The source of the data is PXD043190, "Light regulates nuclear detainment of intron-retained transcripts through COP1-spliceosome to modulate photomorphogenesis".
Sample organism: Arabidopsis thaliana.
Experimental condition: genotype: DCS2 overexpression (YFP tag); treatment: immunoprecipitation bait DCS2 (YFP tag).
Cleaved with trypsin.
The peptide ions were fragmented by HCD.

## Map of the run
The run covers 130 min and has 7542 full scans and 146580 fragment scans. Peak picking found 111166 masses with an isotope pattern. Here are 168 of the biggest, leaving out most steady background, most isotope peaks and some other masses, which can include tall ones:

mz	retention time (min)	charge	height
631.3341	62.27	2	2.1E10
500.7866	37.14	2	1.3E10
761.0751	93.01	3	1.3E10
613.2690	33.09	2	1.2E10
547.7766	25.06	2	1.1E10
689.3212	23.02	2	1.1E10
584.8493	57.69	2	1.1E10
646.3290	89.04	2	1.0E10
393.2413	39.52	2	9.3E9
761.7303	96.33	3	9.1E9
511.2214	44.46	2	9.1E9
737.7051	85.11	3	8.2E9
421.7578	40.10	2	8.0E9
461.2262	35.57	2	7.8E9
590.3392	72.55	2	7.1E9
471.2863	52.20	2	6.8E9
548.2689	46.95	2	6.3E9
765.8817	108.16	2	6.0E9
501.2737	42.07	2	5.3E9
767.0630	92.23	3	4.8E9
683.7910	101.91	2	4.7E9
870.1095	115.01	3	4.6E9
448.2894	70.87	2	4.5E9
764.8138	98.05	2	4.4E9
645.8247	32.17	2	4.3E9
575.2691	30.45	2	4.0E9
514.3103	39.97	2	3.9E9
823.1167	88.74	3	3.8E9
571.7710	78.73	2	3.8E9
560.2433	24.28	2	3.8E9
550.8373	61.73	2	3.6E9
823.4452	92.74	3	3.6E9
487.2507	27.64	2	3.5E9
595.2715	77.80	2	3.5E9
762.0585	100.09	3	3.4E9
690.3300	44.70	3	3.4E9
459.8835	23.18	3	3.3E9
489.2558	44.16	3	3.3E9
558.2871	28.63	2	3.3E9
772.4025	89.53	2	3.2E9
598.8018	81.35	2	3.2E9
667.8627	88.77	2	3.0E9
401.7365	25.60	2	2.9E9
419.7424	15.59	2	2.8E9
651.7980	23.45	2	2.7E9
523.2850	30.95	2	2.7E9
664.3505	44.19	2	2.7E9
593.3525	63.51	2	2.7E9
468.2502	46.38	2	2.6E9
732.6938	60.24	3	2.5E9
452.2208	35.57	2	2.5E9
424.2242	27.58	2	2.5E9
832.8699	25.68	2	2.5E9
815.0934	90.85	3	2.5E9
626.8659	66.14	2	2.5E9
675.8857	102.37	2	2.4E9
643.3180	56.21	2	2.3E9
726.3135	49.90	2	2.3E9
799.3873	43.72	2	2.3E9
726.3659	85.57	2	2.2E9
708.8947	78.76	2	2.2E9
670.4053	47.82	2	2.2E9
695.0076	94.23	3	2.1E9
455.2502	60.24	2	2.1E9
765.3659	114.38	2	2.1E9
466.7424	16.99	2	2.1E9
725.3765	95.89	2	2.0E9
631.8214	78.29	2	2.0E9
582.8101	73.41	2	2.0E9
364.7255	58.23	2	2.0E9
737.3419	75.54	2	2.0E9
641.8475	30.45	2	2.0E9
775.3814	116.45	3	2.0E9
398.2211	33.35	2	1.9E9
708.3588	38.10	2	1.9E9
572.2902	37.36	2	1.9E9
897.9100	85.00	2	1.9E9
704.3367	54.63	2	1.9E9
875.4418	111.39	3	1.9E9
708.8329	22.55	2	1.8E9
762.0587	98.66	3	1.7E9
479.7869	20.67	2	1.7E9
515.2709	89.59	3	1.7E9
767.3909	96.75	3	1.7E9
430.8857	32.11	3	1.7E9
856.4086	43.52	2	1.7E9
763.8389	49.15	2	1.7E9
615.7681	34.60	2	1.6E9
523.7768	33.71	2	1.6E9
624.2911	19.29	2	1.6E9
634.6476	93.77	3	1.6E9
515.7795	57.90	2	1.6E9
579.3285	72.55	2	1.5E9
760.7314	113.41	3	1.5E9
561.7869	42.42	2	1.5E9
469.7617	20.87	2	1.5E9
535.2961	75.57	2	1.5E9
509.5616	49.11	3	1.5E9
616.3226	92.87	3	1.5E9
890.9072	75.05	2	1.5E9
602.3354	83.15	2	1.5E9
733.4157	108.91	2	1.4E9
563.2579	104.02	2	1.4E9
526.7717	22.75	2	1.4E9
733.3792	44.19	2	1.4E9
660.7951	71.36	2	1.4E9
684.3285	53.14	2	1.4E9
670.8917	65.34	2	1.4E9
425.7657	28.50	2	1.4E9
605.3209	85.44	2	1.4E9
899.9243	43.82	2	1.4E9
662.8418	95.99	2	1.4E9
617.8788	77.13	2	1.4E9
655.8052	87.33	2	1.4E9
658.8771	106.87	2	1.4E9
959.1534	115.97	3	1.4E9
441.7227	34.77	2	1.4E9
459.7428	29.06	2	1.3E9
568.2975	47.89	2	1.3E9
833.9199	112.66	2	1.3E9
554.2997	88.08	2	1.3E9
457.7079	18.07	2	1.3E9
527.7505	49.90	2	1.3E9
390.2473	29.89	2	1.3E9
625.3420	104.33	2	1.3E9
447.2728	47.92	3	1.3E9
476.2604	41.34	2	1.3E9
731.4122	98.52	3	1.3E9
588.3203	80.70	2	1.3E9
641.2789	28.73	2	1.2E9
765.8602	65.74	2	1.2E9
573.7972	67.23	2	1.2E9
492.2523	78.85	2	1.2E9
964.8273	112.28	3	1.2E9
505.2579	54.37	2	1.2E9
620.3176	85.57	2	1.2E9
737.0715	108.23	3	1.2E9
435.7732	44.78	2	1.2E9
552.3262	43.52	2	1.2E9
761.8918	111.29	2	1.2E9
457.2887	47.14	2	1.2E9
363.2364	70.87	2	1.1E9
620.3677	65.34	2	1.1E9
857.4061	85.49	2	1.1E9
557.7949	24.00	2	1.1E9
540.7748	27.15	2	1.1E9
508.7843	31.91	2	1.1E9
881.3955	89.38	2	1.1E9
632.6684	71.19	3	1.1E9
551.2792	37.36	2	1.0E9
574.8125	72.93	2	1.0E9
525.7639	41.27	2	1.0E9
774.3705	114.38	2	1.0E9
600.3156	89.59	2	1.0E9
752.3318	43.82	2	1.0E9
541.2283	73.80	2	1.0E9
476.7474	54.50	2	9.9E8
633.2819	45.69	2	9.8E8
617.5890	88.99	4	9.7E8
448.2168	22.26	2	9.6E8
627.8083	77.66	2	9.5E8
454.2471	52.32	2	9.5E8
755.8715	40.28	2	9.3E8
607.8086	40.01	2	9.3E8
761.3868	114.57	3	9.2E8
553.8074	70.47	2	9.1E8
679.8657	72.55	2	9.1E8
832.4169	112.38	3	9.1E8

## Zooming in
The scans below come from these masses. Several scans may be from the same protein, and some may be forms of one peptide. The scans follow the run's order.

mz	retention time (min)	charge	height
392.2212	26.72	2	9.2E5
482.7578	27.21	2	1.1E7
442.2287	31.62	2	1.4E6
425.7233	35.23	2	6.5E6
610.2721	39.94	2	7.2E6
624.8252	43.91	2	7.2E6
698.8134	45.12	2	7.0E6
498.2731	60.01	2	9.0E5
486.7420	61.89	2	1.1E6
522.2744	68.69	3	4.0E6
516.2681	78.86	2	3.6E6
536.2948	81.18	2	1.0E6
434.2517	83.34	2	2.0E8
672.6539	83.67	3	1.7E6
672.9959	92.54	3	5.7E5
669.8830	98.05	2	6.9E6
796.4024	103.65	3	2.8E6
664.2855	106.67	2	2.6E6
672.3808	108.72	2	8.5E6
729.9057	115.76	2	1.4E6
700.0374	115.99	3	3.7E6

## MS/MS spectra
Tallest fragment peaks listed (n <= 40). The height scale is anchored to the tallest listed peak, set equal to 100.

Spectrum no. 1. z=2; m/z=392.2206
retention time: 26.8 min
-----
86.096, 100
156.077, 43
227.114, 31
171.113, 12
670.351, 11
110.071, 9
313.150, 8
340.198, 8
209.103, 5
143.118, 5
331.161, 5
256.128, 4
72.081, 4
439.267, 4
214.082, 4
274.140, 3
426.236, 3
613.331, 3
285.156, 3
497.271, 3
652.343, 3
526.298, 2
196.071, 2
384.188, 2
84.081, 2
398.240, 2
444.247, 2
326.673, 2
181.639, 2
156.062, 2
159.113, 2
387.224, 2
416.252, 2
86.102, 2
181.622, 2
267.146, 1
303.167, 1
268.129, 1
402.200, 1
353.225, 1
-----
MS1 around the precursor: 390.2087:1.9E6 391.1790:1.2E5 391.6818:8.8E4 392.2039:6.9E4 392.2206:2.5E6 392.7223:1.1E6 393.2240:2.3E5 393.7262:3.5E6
Possible identities: {"IGSSVIAH": "very high, 99%"}
Source protein: Acetyl-CoA carboxylase 1 (ACC1, Q38970) (or a close relative)
Ions assigned: 72.081 is Imm-V | 86.096 is Imm-L/I | 110.071 is Imm-H | 143.118 is a2 | 156.077 is y1 | 171.113 is b2 | 209.103 is y2-18 | 227.114 is y2 | 256.128 is int SSV-18 | 274.140 is int SSV | 326.673 is y7-18^2 | 331.161 is int GSSV | 340.198 is y3 | 387.224 is int SSVI | 416.252 is a5 | 426.236 is b5-18 | 439.267 is y4 | 444.247 is b5 | 526.298 is y5 | 613.331 is y6 | 652.343 is y7-18 | 670.351 is y7

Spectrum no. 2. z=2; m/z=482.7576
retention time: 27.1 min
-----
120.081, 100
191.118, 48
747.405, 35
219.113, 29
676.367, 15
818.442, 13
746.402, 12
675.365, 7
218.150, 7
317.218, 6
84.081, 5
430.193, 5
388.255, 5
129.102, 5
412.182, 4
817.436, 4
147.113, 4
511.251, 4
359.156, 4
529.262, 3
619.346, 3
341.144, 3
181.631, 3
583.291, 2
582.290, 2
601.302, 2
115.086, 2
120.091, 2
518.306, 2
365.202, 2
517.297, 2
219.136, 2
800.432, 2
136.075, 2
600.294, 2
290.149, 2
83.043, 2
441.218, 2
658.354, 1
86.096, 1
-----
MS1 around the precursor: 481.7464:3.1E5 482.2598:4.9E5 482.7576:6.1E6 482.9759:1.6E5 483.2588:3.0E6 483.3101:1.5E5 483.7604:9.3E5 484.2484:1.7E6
Possible identities: {"FAAGTEAVAK": "very high, 99%"}
Source protein: Phosphoglycerate kinase 3, cytosolic (PGK3, Q9SAJ4)
Ions assigned: 84.081 is Imm-K-17 | 120.081 is Imm-F | 129.102 is y1-18 | 147.113 is y1 | 191.118 is a2 | 218.150 is y2 | 219.113 is b2 | 290.149 is b3 | 317.218 is y3 | 359.156 is int AGTE | 388.255 is y4 | 517.297 is y5 | 675.365 is y7 | 746.402 is y8 | 817.436 is y9

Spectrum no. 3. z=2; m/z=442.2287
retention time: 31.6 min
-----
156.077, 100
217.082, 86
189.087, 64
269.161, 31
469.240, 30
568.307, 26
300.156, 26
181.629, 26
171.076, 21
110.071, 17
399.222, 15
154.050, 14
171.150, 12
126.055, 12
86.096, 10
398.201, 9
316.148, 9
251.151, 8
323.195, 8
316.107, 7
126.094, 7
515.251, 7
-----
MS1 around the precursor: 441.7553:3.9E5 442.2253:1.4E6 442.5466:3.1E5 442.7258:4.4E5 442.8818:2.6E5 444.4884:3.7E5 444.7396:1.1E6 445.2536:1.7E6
Possible identities: {"SEVVAEIH": "very high, 99%"}
Source protein: Acetyl-CoA carboxylase 1 (ACC1, Q38970) (or a close relative)
Ions assigned: 86.096 is Imm-L/I | 110.071 is Imm-H | 156.077 is y1 | 189.087 is a2 | 217.082 is b2 | 251.151 is y2-18 | 269.161 is y2 | 300.156 is int VAE | 316.148 is b3 | 398.201 is y3 | 399.222 is int EVVA | 469.240 is y4 | 568.307 is y5

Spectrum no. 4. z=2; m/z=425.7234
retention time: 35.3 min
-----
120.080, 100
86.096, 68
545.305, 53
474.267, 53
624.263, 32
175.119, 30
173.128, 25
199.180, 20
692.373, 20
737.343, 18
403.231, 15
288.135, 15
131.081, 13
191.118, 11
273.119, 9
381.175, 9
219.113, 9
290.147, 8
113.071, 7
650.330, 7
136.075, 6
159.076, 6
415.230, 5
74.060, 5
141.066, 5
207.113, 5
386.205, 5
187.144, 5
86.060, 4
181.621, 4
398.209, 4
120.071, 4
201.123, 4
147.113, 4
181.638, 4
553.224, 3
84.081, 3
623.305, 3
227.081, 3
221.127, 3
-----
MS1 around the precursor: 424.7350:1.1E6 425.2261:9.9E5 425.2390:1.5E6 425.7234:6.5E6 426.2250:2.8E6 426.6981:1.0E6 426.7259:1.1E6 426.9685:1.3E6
Possible identities: {"GTFAAIDR": "very high, 99%"}
Source protein: ABC transporter B family member 28 (ABCB28, Q8LPQ6)
Ions assigned: 74.060 is Imm-T | 86.096 is Imm-L/I | 120.080 is Imm-F | 131.081 is a2 | 141.066 is b2-18 | 159.076 is b2 | 175.119 is y1 | 191.118 is int FA-28 | 219.113 is int FA | 273.119 is y2-17 | 288.135 is b3-18 | 290.147 is y2 | 386.205 is y3-17 | 403.231 is y3 | 474.267 is y4 | 545.305 is y5 | 692.373 is y6

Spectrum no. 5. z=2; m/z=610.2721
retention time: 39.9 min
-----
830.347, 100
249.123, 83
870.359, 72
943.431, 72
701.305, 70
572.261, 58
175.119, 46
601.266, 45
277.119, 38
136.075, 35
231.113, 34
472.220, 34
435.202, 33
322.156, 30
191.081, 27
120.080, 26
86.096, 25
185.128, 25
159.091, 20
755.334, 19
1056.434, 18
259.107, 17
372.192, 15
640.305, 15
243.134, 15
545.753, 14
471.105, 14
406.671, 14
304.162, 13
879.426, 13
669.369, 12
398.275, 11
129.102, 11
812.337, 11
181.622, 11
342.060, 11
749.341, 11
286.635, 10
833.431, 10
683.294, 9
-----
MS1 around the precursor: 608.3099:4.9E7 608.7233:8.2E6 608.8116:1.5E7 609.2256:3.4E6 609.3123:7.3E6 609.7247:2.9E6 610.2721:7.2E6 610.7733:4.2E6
Possible identities: {"EFLEEHMER": "very high, 99%"}
Source protein: Acetyl-CoA carboxylase 1 (ACC1, Q38970)
Ions assigned: 86.096 is Imm-L/I | 120.080 is Imm-F | 175.119 is y1 | 243.134 is int LE | 249.123 is a2 | 259.107 is b2-18 | 277.119 is b2 | 286.635 is y4^2 | 304.162 is y2 | 372.192 is b3-18 | 406.671 is y6-18^2 | 435.202 is y3 | 472.220 is y7^2 | 545.753 is y8^2 | 572.261 is y4 | 601.266 is prec-18^2 | 683.294 is y5-18 | 701.305 is y5 | 812.337 is y6-18 | 830.347 is y6 | 943.431 is y7

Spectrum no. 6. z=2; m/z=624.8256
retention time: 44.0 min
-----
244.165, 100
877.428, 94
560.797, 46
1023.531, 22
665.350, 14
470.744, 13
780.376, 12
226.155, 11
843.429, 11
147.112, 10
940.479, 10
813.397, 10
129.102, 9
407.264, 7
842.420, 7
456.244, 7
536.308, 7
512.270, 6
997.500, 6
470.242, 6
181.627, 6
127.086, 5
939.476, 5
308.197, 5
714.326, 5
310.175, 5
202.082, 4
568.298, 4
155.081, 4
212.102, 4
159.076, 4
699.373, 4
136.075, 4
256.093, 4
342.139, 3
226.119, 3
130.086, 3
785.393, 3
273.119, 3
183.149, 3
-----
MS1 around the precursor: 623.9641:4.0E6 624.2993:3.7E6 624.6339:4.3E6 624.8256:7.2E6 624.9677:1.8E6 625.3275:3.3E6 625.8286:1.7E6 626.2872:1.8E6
Possible identities: {"GAPPIVEEPDPK": "very high, 99%"}
Source protein: ABC transporter B family member 28 (ABCB28, Q8LPQ6)
Ions assigned: 129.102 is y1-18 | 130.086 is y1-17 | 147.112 is y1 | 226.119 is b3 | 226.155 is y2-18 | 244.165 is y2 | 308.197 is int PPI | 407.264 is int PPIV | 456.244 is y4 | 512.270 is y9^2 | 536.308 is int PPIVE | 560.797 is y10^2 | 568.298 is int PIVEE | 665.350 is int PPIVEE | 714.326 is y6 | 813.397 is y7 | 1023.531 is y9

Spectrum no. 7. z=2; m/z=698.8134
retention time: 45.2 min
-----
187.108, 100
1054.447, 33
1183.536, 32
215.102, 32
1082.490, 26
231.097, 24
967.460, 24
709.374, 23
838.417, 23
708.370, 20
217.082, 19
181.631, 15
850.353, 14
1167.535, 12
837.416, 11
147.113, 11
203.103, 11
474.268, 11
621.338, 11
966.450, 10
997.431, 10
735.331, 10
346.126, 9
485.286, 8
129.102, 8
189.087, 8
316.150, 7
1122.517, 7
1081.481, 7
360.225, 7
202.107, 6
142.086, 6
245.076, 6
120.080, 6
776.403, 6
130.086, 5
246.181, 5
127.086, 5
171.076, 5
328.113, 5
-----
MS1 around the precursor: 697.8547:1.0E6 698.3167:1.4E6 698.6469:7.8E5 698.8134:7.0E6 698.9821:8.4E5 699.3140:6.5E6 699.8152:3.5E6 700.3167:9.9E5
Possible identities: {"DVTDEESFNNVK": "very high, 99%"}
Source protein: Ras-related protein RABD2a (RABD2A, P28188)
Ions assigned: 120.080 is Imm-F | 129.102 is y1-18 | 130.086 is y1-17 | 147.113 is y1 | 187.108 is a2 | 189.087 is int TD-28 | 215.102 is b2 | 217.082 is int TD | 245.076 is int DE | 246.181 is y2 | 316.150 is b3 | 328.113 is int TDE-18 | 346.126 is int TDE | 360.225 is y3 | 474.268 is y4 | 621.338 is y5 | 708.370 is y6 | 837.416 is y7 | 966.450 is y8 | 1081.481 is y9

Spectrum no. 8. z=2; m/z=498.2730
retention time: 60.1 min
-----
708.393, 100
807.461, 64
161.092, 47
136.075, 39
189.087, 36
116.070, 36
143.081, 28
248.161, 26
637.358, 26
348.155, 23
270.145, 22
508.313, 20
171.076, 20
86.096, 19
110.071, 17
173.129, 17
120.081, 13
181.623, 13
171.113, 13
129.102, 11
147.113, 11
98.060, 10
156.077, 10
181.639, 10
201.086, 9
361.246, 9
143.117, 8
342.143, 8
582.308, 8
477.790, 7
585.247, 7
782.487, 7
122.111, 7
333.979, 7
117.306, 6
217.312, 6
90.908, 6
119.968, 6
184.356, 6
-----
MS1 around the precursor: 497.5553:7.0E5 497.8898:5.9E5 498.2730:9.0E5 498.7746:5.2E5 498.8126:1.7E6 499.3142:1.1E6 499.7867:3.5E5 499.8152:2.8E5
Possible identities: {"STVAEFLTK": "very high, 99%"}
Source protein: hypothetical protein (AT9943_LOCUS21549, A0A7G2FKV2)
Ions assigned: 86.096 is Imm-L/I | 120.081 is Imm-F | 129.102 is y1-18 | 143.117 is int VA-28 | 147.113 is y1 | 161.092 is a2 | 171.076 is b2-18 | 171.113 is int VA | 189.087 is b2 | 201.086 is int AE | 248.161 is y2 | 270.145 is b3-18 | 348.155 is int AEF | 361.246 is y3 | 508.313 is y4 | 637.358 is y5 | 708.393 is y6 | 807.461 is y7

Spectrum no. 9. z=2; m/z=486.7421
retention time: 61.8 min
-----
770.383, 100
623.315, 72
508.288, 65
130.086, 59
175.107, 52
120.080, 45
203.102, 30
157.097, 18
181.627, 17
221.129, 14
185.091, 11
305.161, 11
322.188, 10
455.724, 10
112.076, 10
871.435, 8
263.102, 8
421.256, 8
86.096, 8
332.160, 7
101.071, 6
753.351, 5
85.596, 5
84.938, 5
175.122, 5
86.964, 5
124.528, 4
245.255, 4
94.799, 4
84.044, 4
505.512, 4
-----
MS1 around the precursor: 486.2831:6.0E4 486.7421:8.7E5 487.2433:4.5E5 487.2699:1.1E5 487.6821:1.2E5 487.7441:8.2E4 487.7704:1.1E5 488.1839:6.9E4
Possible identities: {"TTFDSVFR": "very high, 99%"}
Source protein: ABC transporter B family member 4 (ABCB4, O80725) (or a close relative)
Ions assigned: 120.080 is Imm-F | 175.107 is a2 | 175.122 is y1 | 185.091 is b2-18 | 203.102 is b2 | 263.102 is int FD | 305.161 is y2-17 | 322.188 is y2 | 332.160 is b3-18 | 421.256 is y3 | 508.288 is y4 | 623.315 is y5 | 753.351 is y6-17 | 770.383 is y6 | 871.435 is y7

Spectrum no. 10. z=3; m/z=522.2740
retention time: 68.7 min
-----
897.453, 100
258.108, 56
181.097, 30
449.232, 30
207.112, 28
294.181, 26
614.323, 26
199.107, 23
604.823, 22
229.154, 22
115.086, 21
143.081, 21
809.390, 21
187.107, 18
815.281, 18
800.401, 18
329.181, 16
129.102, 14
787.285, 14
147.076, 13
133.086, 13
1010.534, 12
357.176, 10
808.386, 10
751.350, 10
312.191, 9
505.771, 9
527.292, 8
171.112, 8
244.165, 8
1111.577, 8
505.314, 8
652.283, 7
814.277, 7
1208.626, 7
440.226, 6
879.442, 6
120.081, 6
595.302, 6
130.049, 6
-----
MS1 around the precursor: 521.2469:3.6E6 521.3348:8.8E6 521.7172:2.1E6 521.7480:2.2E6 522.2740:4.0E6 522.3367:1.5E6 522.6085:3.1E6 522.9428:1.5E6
Possible identities: {"AADVPTLPWSGSHVK": "very high, 99%"}
Source protein: Acetyl-CoA carboxylase 1 (ACC1, Q38970) (or a close relative)
Ions assigned: 115.086 is a2 | 129.102 is y1-18 | 143.081 is b2 | 171.112 is int PT-28 | 181.097 is int PT-18 | 199.107 is int PT | 229.154 is y2-17 | 258.108 is b3 | 294.181 is int PTL-18 | 312.191 is int PTL | 329.181 is a4 | 357.176 is b4 | 440.226 is y8-18^2 | 449.232 is y8^2 | 505.771 is y9^2 | 527.292 is y5 | 604.823 is y11^2 | 614.323 is y6 | 652.283 is int PWSGSH | 800.401 is y7 | 879.442 is y8-18 | 897.453 is y8 | 1010.534 is y9 | 1111.577 is y10 | 1208.626 is y11

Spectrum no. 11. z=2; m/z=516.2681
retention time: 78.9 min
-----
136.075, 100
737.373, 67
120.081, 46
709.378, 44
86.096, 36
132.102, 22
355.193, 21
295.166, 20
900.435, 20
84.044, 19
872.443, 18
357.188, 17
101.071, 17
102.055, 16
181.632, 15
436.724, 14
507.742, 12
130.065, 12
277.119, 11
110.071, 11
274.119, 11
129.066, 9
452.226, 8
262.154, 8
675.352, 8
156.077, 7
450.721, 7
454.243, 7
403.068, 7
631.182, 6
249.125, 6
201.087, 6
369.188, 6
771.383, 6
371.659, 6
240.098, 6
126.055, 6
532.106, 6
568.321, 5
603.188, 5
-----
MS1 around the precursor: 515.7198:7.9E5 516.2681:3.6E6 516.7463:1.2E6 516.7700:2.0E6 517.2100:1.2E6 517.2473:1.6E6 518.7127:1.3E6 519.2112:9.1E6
Possible identities: {"AERPPWYL": "high, 95%"}
Source protein: Acetyl-CoA carboxylase 1 (ACC1, Q38970) (or a close relative)
Ions assigned: 84.044 is Imm-E-18 | 86.096 is Imm-L/I | 102.055 is Imm-E | 132.102 is y1 | 136.075 is Imm-Y | 201.087 is b2 | 295.166 is y2 | 357.188 is b3 | 369.188 is b6^2 | 450.721 is b7^2 | 454.243 is b4 | 675.352 is y5 | 709.378 is a6 | 737.373 is b6 | 872.443 is a7 | 900.435 is b7

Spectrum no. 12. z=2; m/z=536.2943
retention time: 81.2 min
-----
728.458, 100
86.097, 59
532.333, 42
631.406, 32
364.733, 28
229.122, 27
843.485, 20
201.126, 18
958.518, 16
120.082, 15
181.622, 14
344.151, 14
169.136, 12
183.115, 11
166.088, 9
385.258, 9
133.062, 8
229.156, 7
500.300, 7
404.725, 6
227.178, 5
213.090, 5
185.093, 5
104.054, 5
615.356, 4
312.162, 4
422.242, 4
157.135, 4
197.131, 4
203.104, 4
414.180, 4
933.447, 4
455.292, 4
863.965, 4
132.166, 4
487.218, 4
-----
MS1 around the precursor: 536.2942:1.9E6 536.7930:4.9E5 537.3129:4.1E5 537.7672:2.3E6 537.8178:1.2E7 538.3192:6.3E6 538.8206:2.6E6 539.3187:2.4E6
Possible identities: {"IDDLVPFPR": "high, 95%"}
Source protein: Acetyl-CoA carboxylase 1 (ACC1, Q38970)
Ions assigned: 86.097 is Imm-L/I | 120.082 is Imm-F | 169.136 is int VP-28 | 197.131 is int VP | 201.126 is a2 | 229.122 is b2 | 344.151 is b3 | 364.733 is y6^2 | 422.242 is y7^2 | 728.458 is y6 | 843.485 is y7 | 958.518 is y8

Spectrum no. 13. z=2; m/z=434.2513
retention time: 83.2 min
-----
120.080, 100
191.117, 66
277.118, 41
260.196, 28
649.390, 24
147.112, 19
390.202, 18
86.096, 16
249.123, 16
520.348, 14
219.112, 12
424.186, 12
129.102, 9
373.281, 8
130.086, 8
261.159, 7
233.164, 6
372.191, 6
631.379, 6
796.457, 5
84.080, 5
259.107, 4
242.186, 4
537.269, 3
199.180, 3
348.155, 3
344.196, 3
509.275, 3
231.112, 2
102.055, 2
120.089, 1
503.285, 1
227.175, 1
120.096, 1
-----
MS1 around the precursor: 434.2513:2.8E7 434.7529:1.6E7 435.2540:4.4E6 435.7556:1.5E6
Possible identities: {"PYSFLIK": "low, 45%", "FEAIFLK": "very low, 20%", "something else": "very low, 35%"}
Ions assigned, taking the likeliest candidate: 84.080 is Imm-K-17 | 86.096 is Imm-L/I | 120.080 is Imm-F | 129.102 is y1-18 | 130.086 is y1-17 | 147.112 is y1 | 199.180 is int LI-28 | 227.175 is int LI | 233.164 is int FL-28 | 242.186 is y2-18 | 260.196 is y2 | 261.159 is int FL | 348.155 is b3 | 373.281 is y3 | 520.348 is y4

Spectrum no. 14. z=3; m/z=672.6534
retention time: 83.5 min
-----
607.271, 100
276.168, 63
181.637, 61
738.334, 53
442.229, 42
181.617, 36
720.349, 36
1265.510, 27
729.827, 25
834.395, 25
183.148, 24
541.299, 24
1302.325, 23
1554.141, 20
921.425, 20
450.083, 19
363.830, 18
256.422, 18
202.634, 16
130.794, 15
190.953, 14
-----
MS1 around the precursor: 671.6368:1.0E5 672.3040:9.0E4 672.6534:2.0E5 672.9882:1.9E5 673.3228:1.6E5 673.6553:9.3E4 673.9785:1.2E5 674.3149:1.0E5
Possible identities: {"VDLNVPLDDNSNITDDTR": "high, 90%"}
Source protein: Phosphoglycerate kinase 3, cytosolic (PGK3, Q9SAJ4)
Ions assigned: 276.168 is y2 | 442.229 is b4 | 541.299 is b5 | 607.271 is y5 | 720.349 is y6 | 729.827 is y13-17^2 | 738.334 is y13^2 | 834.395 is y7 | 921.425 is y8 | 1265.510 is y11

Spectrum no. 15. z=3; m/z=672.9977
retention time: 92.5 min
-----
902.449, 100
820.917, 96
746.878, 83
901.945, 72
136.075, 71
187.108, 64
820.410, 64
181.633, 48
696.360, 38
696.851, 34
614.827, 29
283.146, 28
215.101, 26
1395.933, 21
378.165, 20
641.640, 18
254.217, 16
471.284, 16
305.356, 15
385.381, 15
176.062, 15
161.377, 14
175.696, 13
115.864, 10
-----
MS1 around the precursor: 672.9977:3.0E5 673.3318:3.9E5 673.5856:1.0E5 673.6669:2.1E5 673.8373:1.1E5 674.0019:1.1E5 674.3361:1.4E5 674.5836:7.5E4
Possible identities: {"DVYFTYPARPDEQIFR": "high, 90%"}
Source protein: ABC transporter B family member 4 (ABCB4, O80725)
Ions assigned: 136.075 is Imm-Y | 187.108 is a2 | 215.101 is b2 | 378.165 is b3 | 614.827 is y10^2 | 696.360 is y11^2 | 746.878 is y12^2 | 820.410 is y13^2 | 820.917 is y13^2 isotope | 901.945 is y14^2 | 902.449 is y14^2 isotope

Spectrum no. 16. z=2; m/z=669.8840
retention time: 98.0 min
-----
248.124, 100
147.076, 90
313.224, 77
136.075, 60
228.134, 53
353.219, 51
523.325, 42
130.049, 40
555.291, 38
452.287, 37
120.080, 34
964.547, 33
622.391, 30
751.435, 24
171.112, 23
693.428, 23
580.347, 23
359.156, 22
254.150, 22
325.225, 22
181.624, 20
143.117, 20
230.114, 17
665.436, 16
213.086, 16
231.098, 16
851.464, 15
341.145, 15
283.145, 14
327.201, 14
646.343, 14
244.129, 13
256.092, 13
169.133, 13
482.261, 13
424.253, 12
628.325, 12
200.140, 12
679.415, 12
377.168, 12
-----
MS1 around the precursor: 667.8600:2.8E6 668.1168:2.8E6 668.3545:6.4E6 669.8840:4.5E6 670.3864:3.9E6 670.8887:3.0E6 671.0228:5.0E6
Possible identities: {"LGGIPVGVVAVETQ": "high, 90%"}
Source protein: Acetyl-CoA carboxylase 1 (ACC1, Q38970)
Ions assigned: 130.049 is y1-17 | 143.117 is a2 | 147.076 is y1 | 171.112 is b2 | 200.140 is a3 | 228.134 is b3 | 230.114 is y2-18 | 231.098 is y2-17 | 248.124 is y2 | 254.150 is int PVG | 327.201 is int GVVA | 353.219 is int PVGV | 359.156 is y3-18 | 377.168 is y3 | 452.287 is int PVGVV | 523.325 is int PVGVVA | 628.325 is y6-18 | 646.343 is y6 | 665.436 is a8 | 693.428 is b8

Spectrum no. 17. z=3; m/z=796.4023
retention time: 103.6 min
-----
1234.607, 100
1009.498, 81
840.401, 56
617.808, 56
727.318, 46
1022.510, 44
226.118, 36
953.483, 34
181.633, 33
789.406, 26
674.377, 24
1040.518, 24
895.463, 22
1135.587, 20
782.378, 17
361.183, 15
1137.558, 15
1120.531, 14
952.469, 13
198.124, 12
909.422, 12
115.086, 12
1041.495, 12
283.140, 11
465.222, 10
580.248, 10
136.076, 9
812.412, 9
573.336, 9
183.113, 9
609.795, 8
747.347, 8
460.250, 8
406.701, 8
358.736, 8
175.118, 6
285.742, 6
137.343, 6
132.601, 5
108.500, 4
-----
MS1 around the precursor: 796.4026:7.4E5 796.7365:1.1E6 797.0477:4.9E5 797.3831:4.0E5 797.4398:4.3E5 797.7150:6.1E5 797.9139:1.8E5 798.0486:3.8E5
Possible identities: {"AANAHDFIISLPQGYDTLVGER": "very high, 99%"}
Source protein: ABC transporter B family member 28 (ABCB28, Q8LPQ6)
Ions assigned: 115.086 is a2 | 136.076 is Imm-Y | 175.118 is y1 | 198.124 is int PQ-28 | 226.118 is int PQ | 283.140 is int PQG | 361.183 is y3 | 460.250 is y4 | 465.222 is b5 | 573.336 is y5 | 580.248 is b6 | 617.808 is y11^2 | 674.377 is y6 | 727.318 is b7 | 789.406 is y7 | 840.401 is b8 | 952.469 is y8 | 953.483 is b9 | 1009.498 is y9 | 1022.510 is b10-18 | 1040.518 is b10 | 1120.531 is y10-17 | 1135.587 is b11-18 | 1137.558 is y10 | 1234.607 is y11

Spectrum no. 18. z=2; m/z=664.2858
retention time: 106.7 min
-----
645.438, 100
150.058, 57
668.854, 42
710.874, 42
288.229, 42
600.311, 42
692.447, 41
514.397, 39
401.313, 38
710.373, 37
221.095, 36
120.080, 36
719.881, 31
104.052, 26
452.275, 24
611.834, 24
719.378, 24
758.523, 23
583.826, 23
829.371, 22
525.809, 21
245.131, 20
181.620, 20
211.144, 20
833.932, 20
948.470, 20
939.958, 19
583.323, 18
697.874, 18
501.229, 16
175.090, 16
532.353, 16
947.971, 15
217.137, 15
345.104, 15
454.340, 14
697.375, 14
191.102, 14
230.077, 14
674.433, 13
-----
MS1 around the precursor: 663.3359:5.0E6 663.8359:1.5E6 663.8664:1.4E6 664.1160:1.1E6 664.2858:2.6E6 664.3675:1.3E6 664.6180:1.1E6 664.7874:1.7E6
Possible identities: {"DATNVEQAFMAM": "moderate, 80%", "something else": "very low, 20%"}
Source protein: Ras-related protein RABD2a (RABD2A, P28188), if the peptide is right
Ions assigned: 104.052 is Imm-M | 120.080 is Imm-F | 150.058 is y1 | 221.095 is y2 | 501.229 is b5 | 829.371 is b8

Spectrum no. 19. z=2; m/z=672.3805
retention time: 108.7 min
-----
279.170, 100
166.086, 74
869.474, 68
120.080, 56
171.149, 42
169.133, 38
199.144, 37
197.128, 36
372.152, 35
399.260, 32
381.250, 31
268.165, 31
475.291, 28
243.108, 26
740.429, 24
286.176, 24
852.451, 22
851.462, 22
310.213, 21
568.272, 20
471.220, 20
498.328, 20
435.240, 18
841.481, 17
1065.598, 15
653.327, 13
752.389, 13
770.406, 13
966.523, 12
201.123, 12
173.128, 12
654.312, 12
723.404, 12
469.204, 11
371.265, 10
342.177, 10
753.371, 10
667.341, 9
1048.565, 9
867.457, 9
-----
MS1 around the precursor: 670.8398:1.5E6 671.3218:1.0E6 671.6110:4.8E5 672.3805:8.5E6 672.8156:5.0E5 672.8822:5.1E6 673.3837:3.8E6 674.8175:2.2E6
Possible identities: {"VVSIVNQEPVLF": "very high, 99%"}
Source protein: ABC transporter B family member 28 (ABCB28, Q8LPQ6)
Ions assigned: 120.080 is Imm-F | 166.086 is y1 | 169.133 is int PV-28 | 171.149 is a2 | 173.128 is int SI-28 | 197.128 is int PV | 199.144 is b2 | 201.123 is int SI | 243.108 is int NQ | 268.165 is b3-18 | 279.170 is y2 | 286.176 is b3 | 310.213 is int PVL | 342.177 is int VNQ | 371.265 is a4 | 372.152 is int NQE | 381.250 is b4-18 | 399.260 is b4 | 469.204 is int NQEP | 471.220 is int VNQE | 475.291 is y4 | 498.328 is b5 | 723.404 is b7-17 | 740.429 is b7 | 841.481 is a8 | 851.462 is b8-18 | 852.451 is b8-17 | 869.474 is b8 | 966.523 is b9 | 1048.565 is b10-17 | 1065.598 is b10

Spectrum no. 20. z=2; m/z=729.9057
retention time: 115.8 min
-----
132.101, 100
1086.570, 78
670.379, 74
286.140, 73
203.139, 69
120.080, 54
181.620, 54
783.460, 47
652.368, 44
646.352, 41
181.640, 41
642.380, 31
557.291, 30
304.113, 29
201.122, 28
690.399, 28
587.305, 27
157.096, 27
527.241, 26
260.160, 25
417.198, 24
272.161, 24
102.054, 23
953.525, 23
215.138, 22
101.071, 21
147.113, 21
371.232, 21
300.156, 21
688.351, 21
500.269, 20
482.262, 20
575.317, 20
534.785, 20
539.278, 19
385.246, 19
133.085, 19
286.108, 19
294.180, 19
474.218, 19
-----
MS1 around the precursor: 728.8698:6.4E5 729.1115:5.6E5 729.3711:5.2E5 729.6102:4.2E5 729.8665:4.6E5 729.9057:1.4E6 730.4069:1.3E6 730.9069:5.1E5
Possible identities: {"VGELTGLLTSDLGAL": "very high, 99%"}
Source protein: ABC transporter B family member 28 (ABCB28, Q8LPQ6)
Ions assigned: 102.054 is Imm-E | 132.101 is y1 | 157.096 is b2 | 203.139 is y2 | 215.138 is int LT | 260.160 is y3 | 272.161 is int LTG | 286.140 is b3 | 300.156 is int GEL | 304.113 is int TSD | 385.246 is int LTGL | 417.198 is int LTSD | 482.262 is b5-18 | 500.269 is b5 | 539.278 is b6-18 | 557.291 is b6 | 642.380 is a7 | 652.368 is b7-18 | 670.379 is b7 | 783.460 is b8 | 953.525 is b10-18 | 1086.570 is b11

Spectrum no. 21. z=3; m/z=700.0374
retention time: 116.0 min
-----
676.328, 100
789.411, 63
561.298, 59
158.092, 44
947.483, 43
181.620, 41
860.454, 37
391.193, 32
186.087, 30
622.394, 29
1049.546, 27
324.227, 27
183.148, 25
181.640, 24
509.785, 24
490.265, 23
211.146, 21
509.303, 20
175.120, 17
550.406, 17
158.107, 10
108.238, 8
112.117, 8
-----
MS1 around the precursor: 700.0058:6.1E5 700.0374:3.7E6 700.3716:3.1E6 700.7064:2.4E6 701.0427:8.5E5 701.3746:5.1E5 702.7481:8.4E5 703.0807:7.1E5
Possible identities: {"NAPILILDEATSALDAVSER": "very high, 99%"}
Source protein: ABC transporter B family member 28 (ABCB28, Q8LPQ6)
Ions assigned: 158.092 is a2 | 175.120 is y1 | 183.148 is int PI-28 | 186.087 is b2 | 211.146 is int PI | 324.227 is int PIL | 391.193 is y3 | 490.265 is y4 | 509.303 is b5 | 561.298 is y5 | 622.394 is b6 | 676.328 is y6 | 789.411 is y7 | 860.454 is y8 | 947.483 is y9

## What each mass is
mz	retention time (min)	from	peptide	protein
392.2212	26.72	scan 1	IGSSVIAH	ACC1 (or a close relative)
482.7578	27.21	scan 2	FAAGTEAVAK	PGK3
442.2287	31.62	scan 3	SEVVAEIH	ACC1 (or a close relative)
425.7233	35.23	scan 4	GTFAAIDR	ABCB28
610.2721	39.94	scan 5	EFLEEHMER	ACC1
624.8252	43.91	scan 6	GAPPIVEEPDPK	ABCB28
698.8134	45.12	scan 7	DVTDEESFNNVK	RABD2A
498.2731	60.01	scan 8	STVAEFLTK	hypothetical protein (A0A7G2FKV2)
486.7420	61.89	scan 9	TTFDSVFR	ABCB4 (or a close relative)
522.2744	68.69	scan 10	AADVPTLPWSGSHVK	ACC1 (or a close relative)
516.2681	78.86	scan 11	AERPPWYL	ACC1 (or a close relative)
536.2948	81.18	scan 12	IDDLVPFPR	ACC1
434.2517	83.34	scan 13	PYSFLIK (only a guess)	-
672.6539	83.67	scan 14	VDLNVPLDDNSNITDDTR	PGK3
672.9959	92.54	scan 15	DVYFTYPARPDEQIFR	ABCB4
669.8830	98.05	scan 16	LGGIPVGVVAVETQ	ACC1
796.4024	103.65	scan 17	AANAHDFIISLPQGYDTLVGER	ABCB28
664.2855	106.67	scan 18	DATNVEQAFMAM (uncertain)	RABD2A, if the peptide is right
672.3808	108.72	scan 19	VVSIVNQEPVLF	ABCB28
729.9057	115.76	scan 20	VGELTGLLTSDLGAL	ABCB28
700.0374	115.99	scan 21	NAPILILDEATSALDAVSER	ABCB28

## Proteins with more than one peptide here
- Scans 1, 3, 5, 10, 11, 12 and 16: 7 peptides of Acetyl-CoA carboxylase 1 (ACC1, Q38970). These scans cover residues 171-185, 548-555, 625-632, 1103-1111, 1381-1389, 1679-1686 and 1892-1905 of its 2254 residues. 4 of the peptides could also come from a close relative.
- Scans 2 and 14: 2 peptides of Phosphoglycerate kinase 3, cytosolic (PGK3, Q9SAJ4). These scans cover residues 24-41 and 332-341 of its 401 residues.
- Scans 4, 6, 17, 19, 20 and 21: 6 peptides of ABC transporter B family member 28 (ABCB28, Q8LPQ6). These scans cover residues 68-79, 202-216, 393-400, 547-558, 586-607 and 628-647 of its 714 residues.
- Scans 9 and 15: 2 peptides of ABC transporter B family member 4 (ABCB4, O80725). These scans cover residues 388-403 and 976-983 of its 1286 residues. 1 of the peptides could also come from a close relative.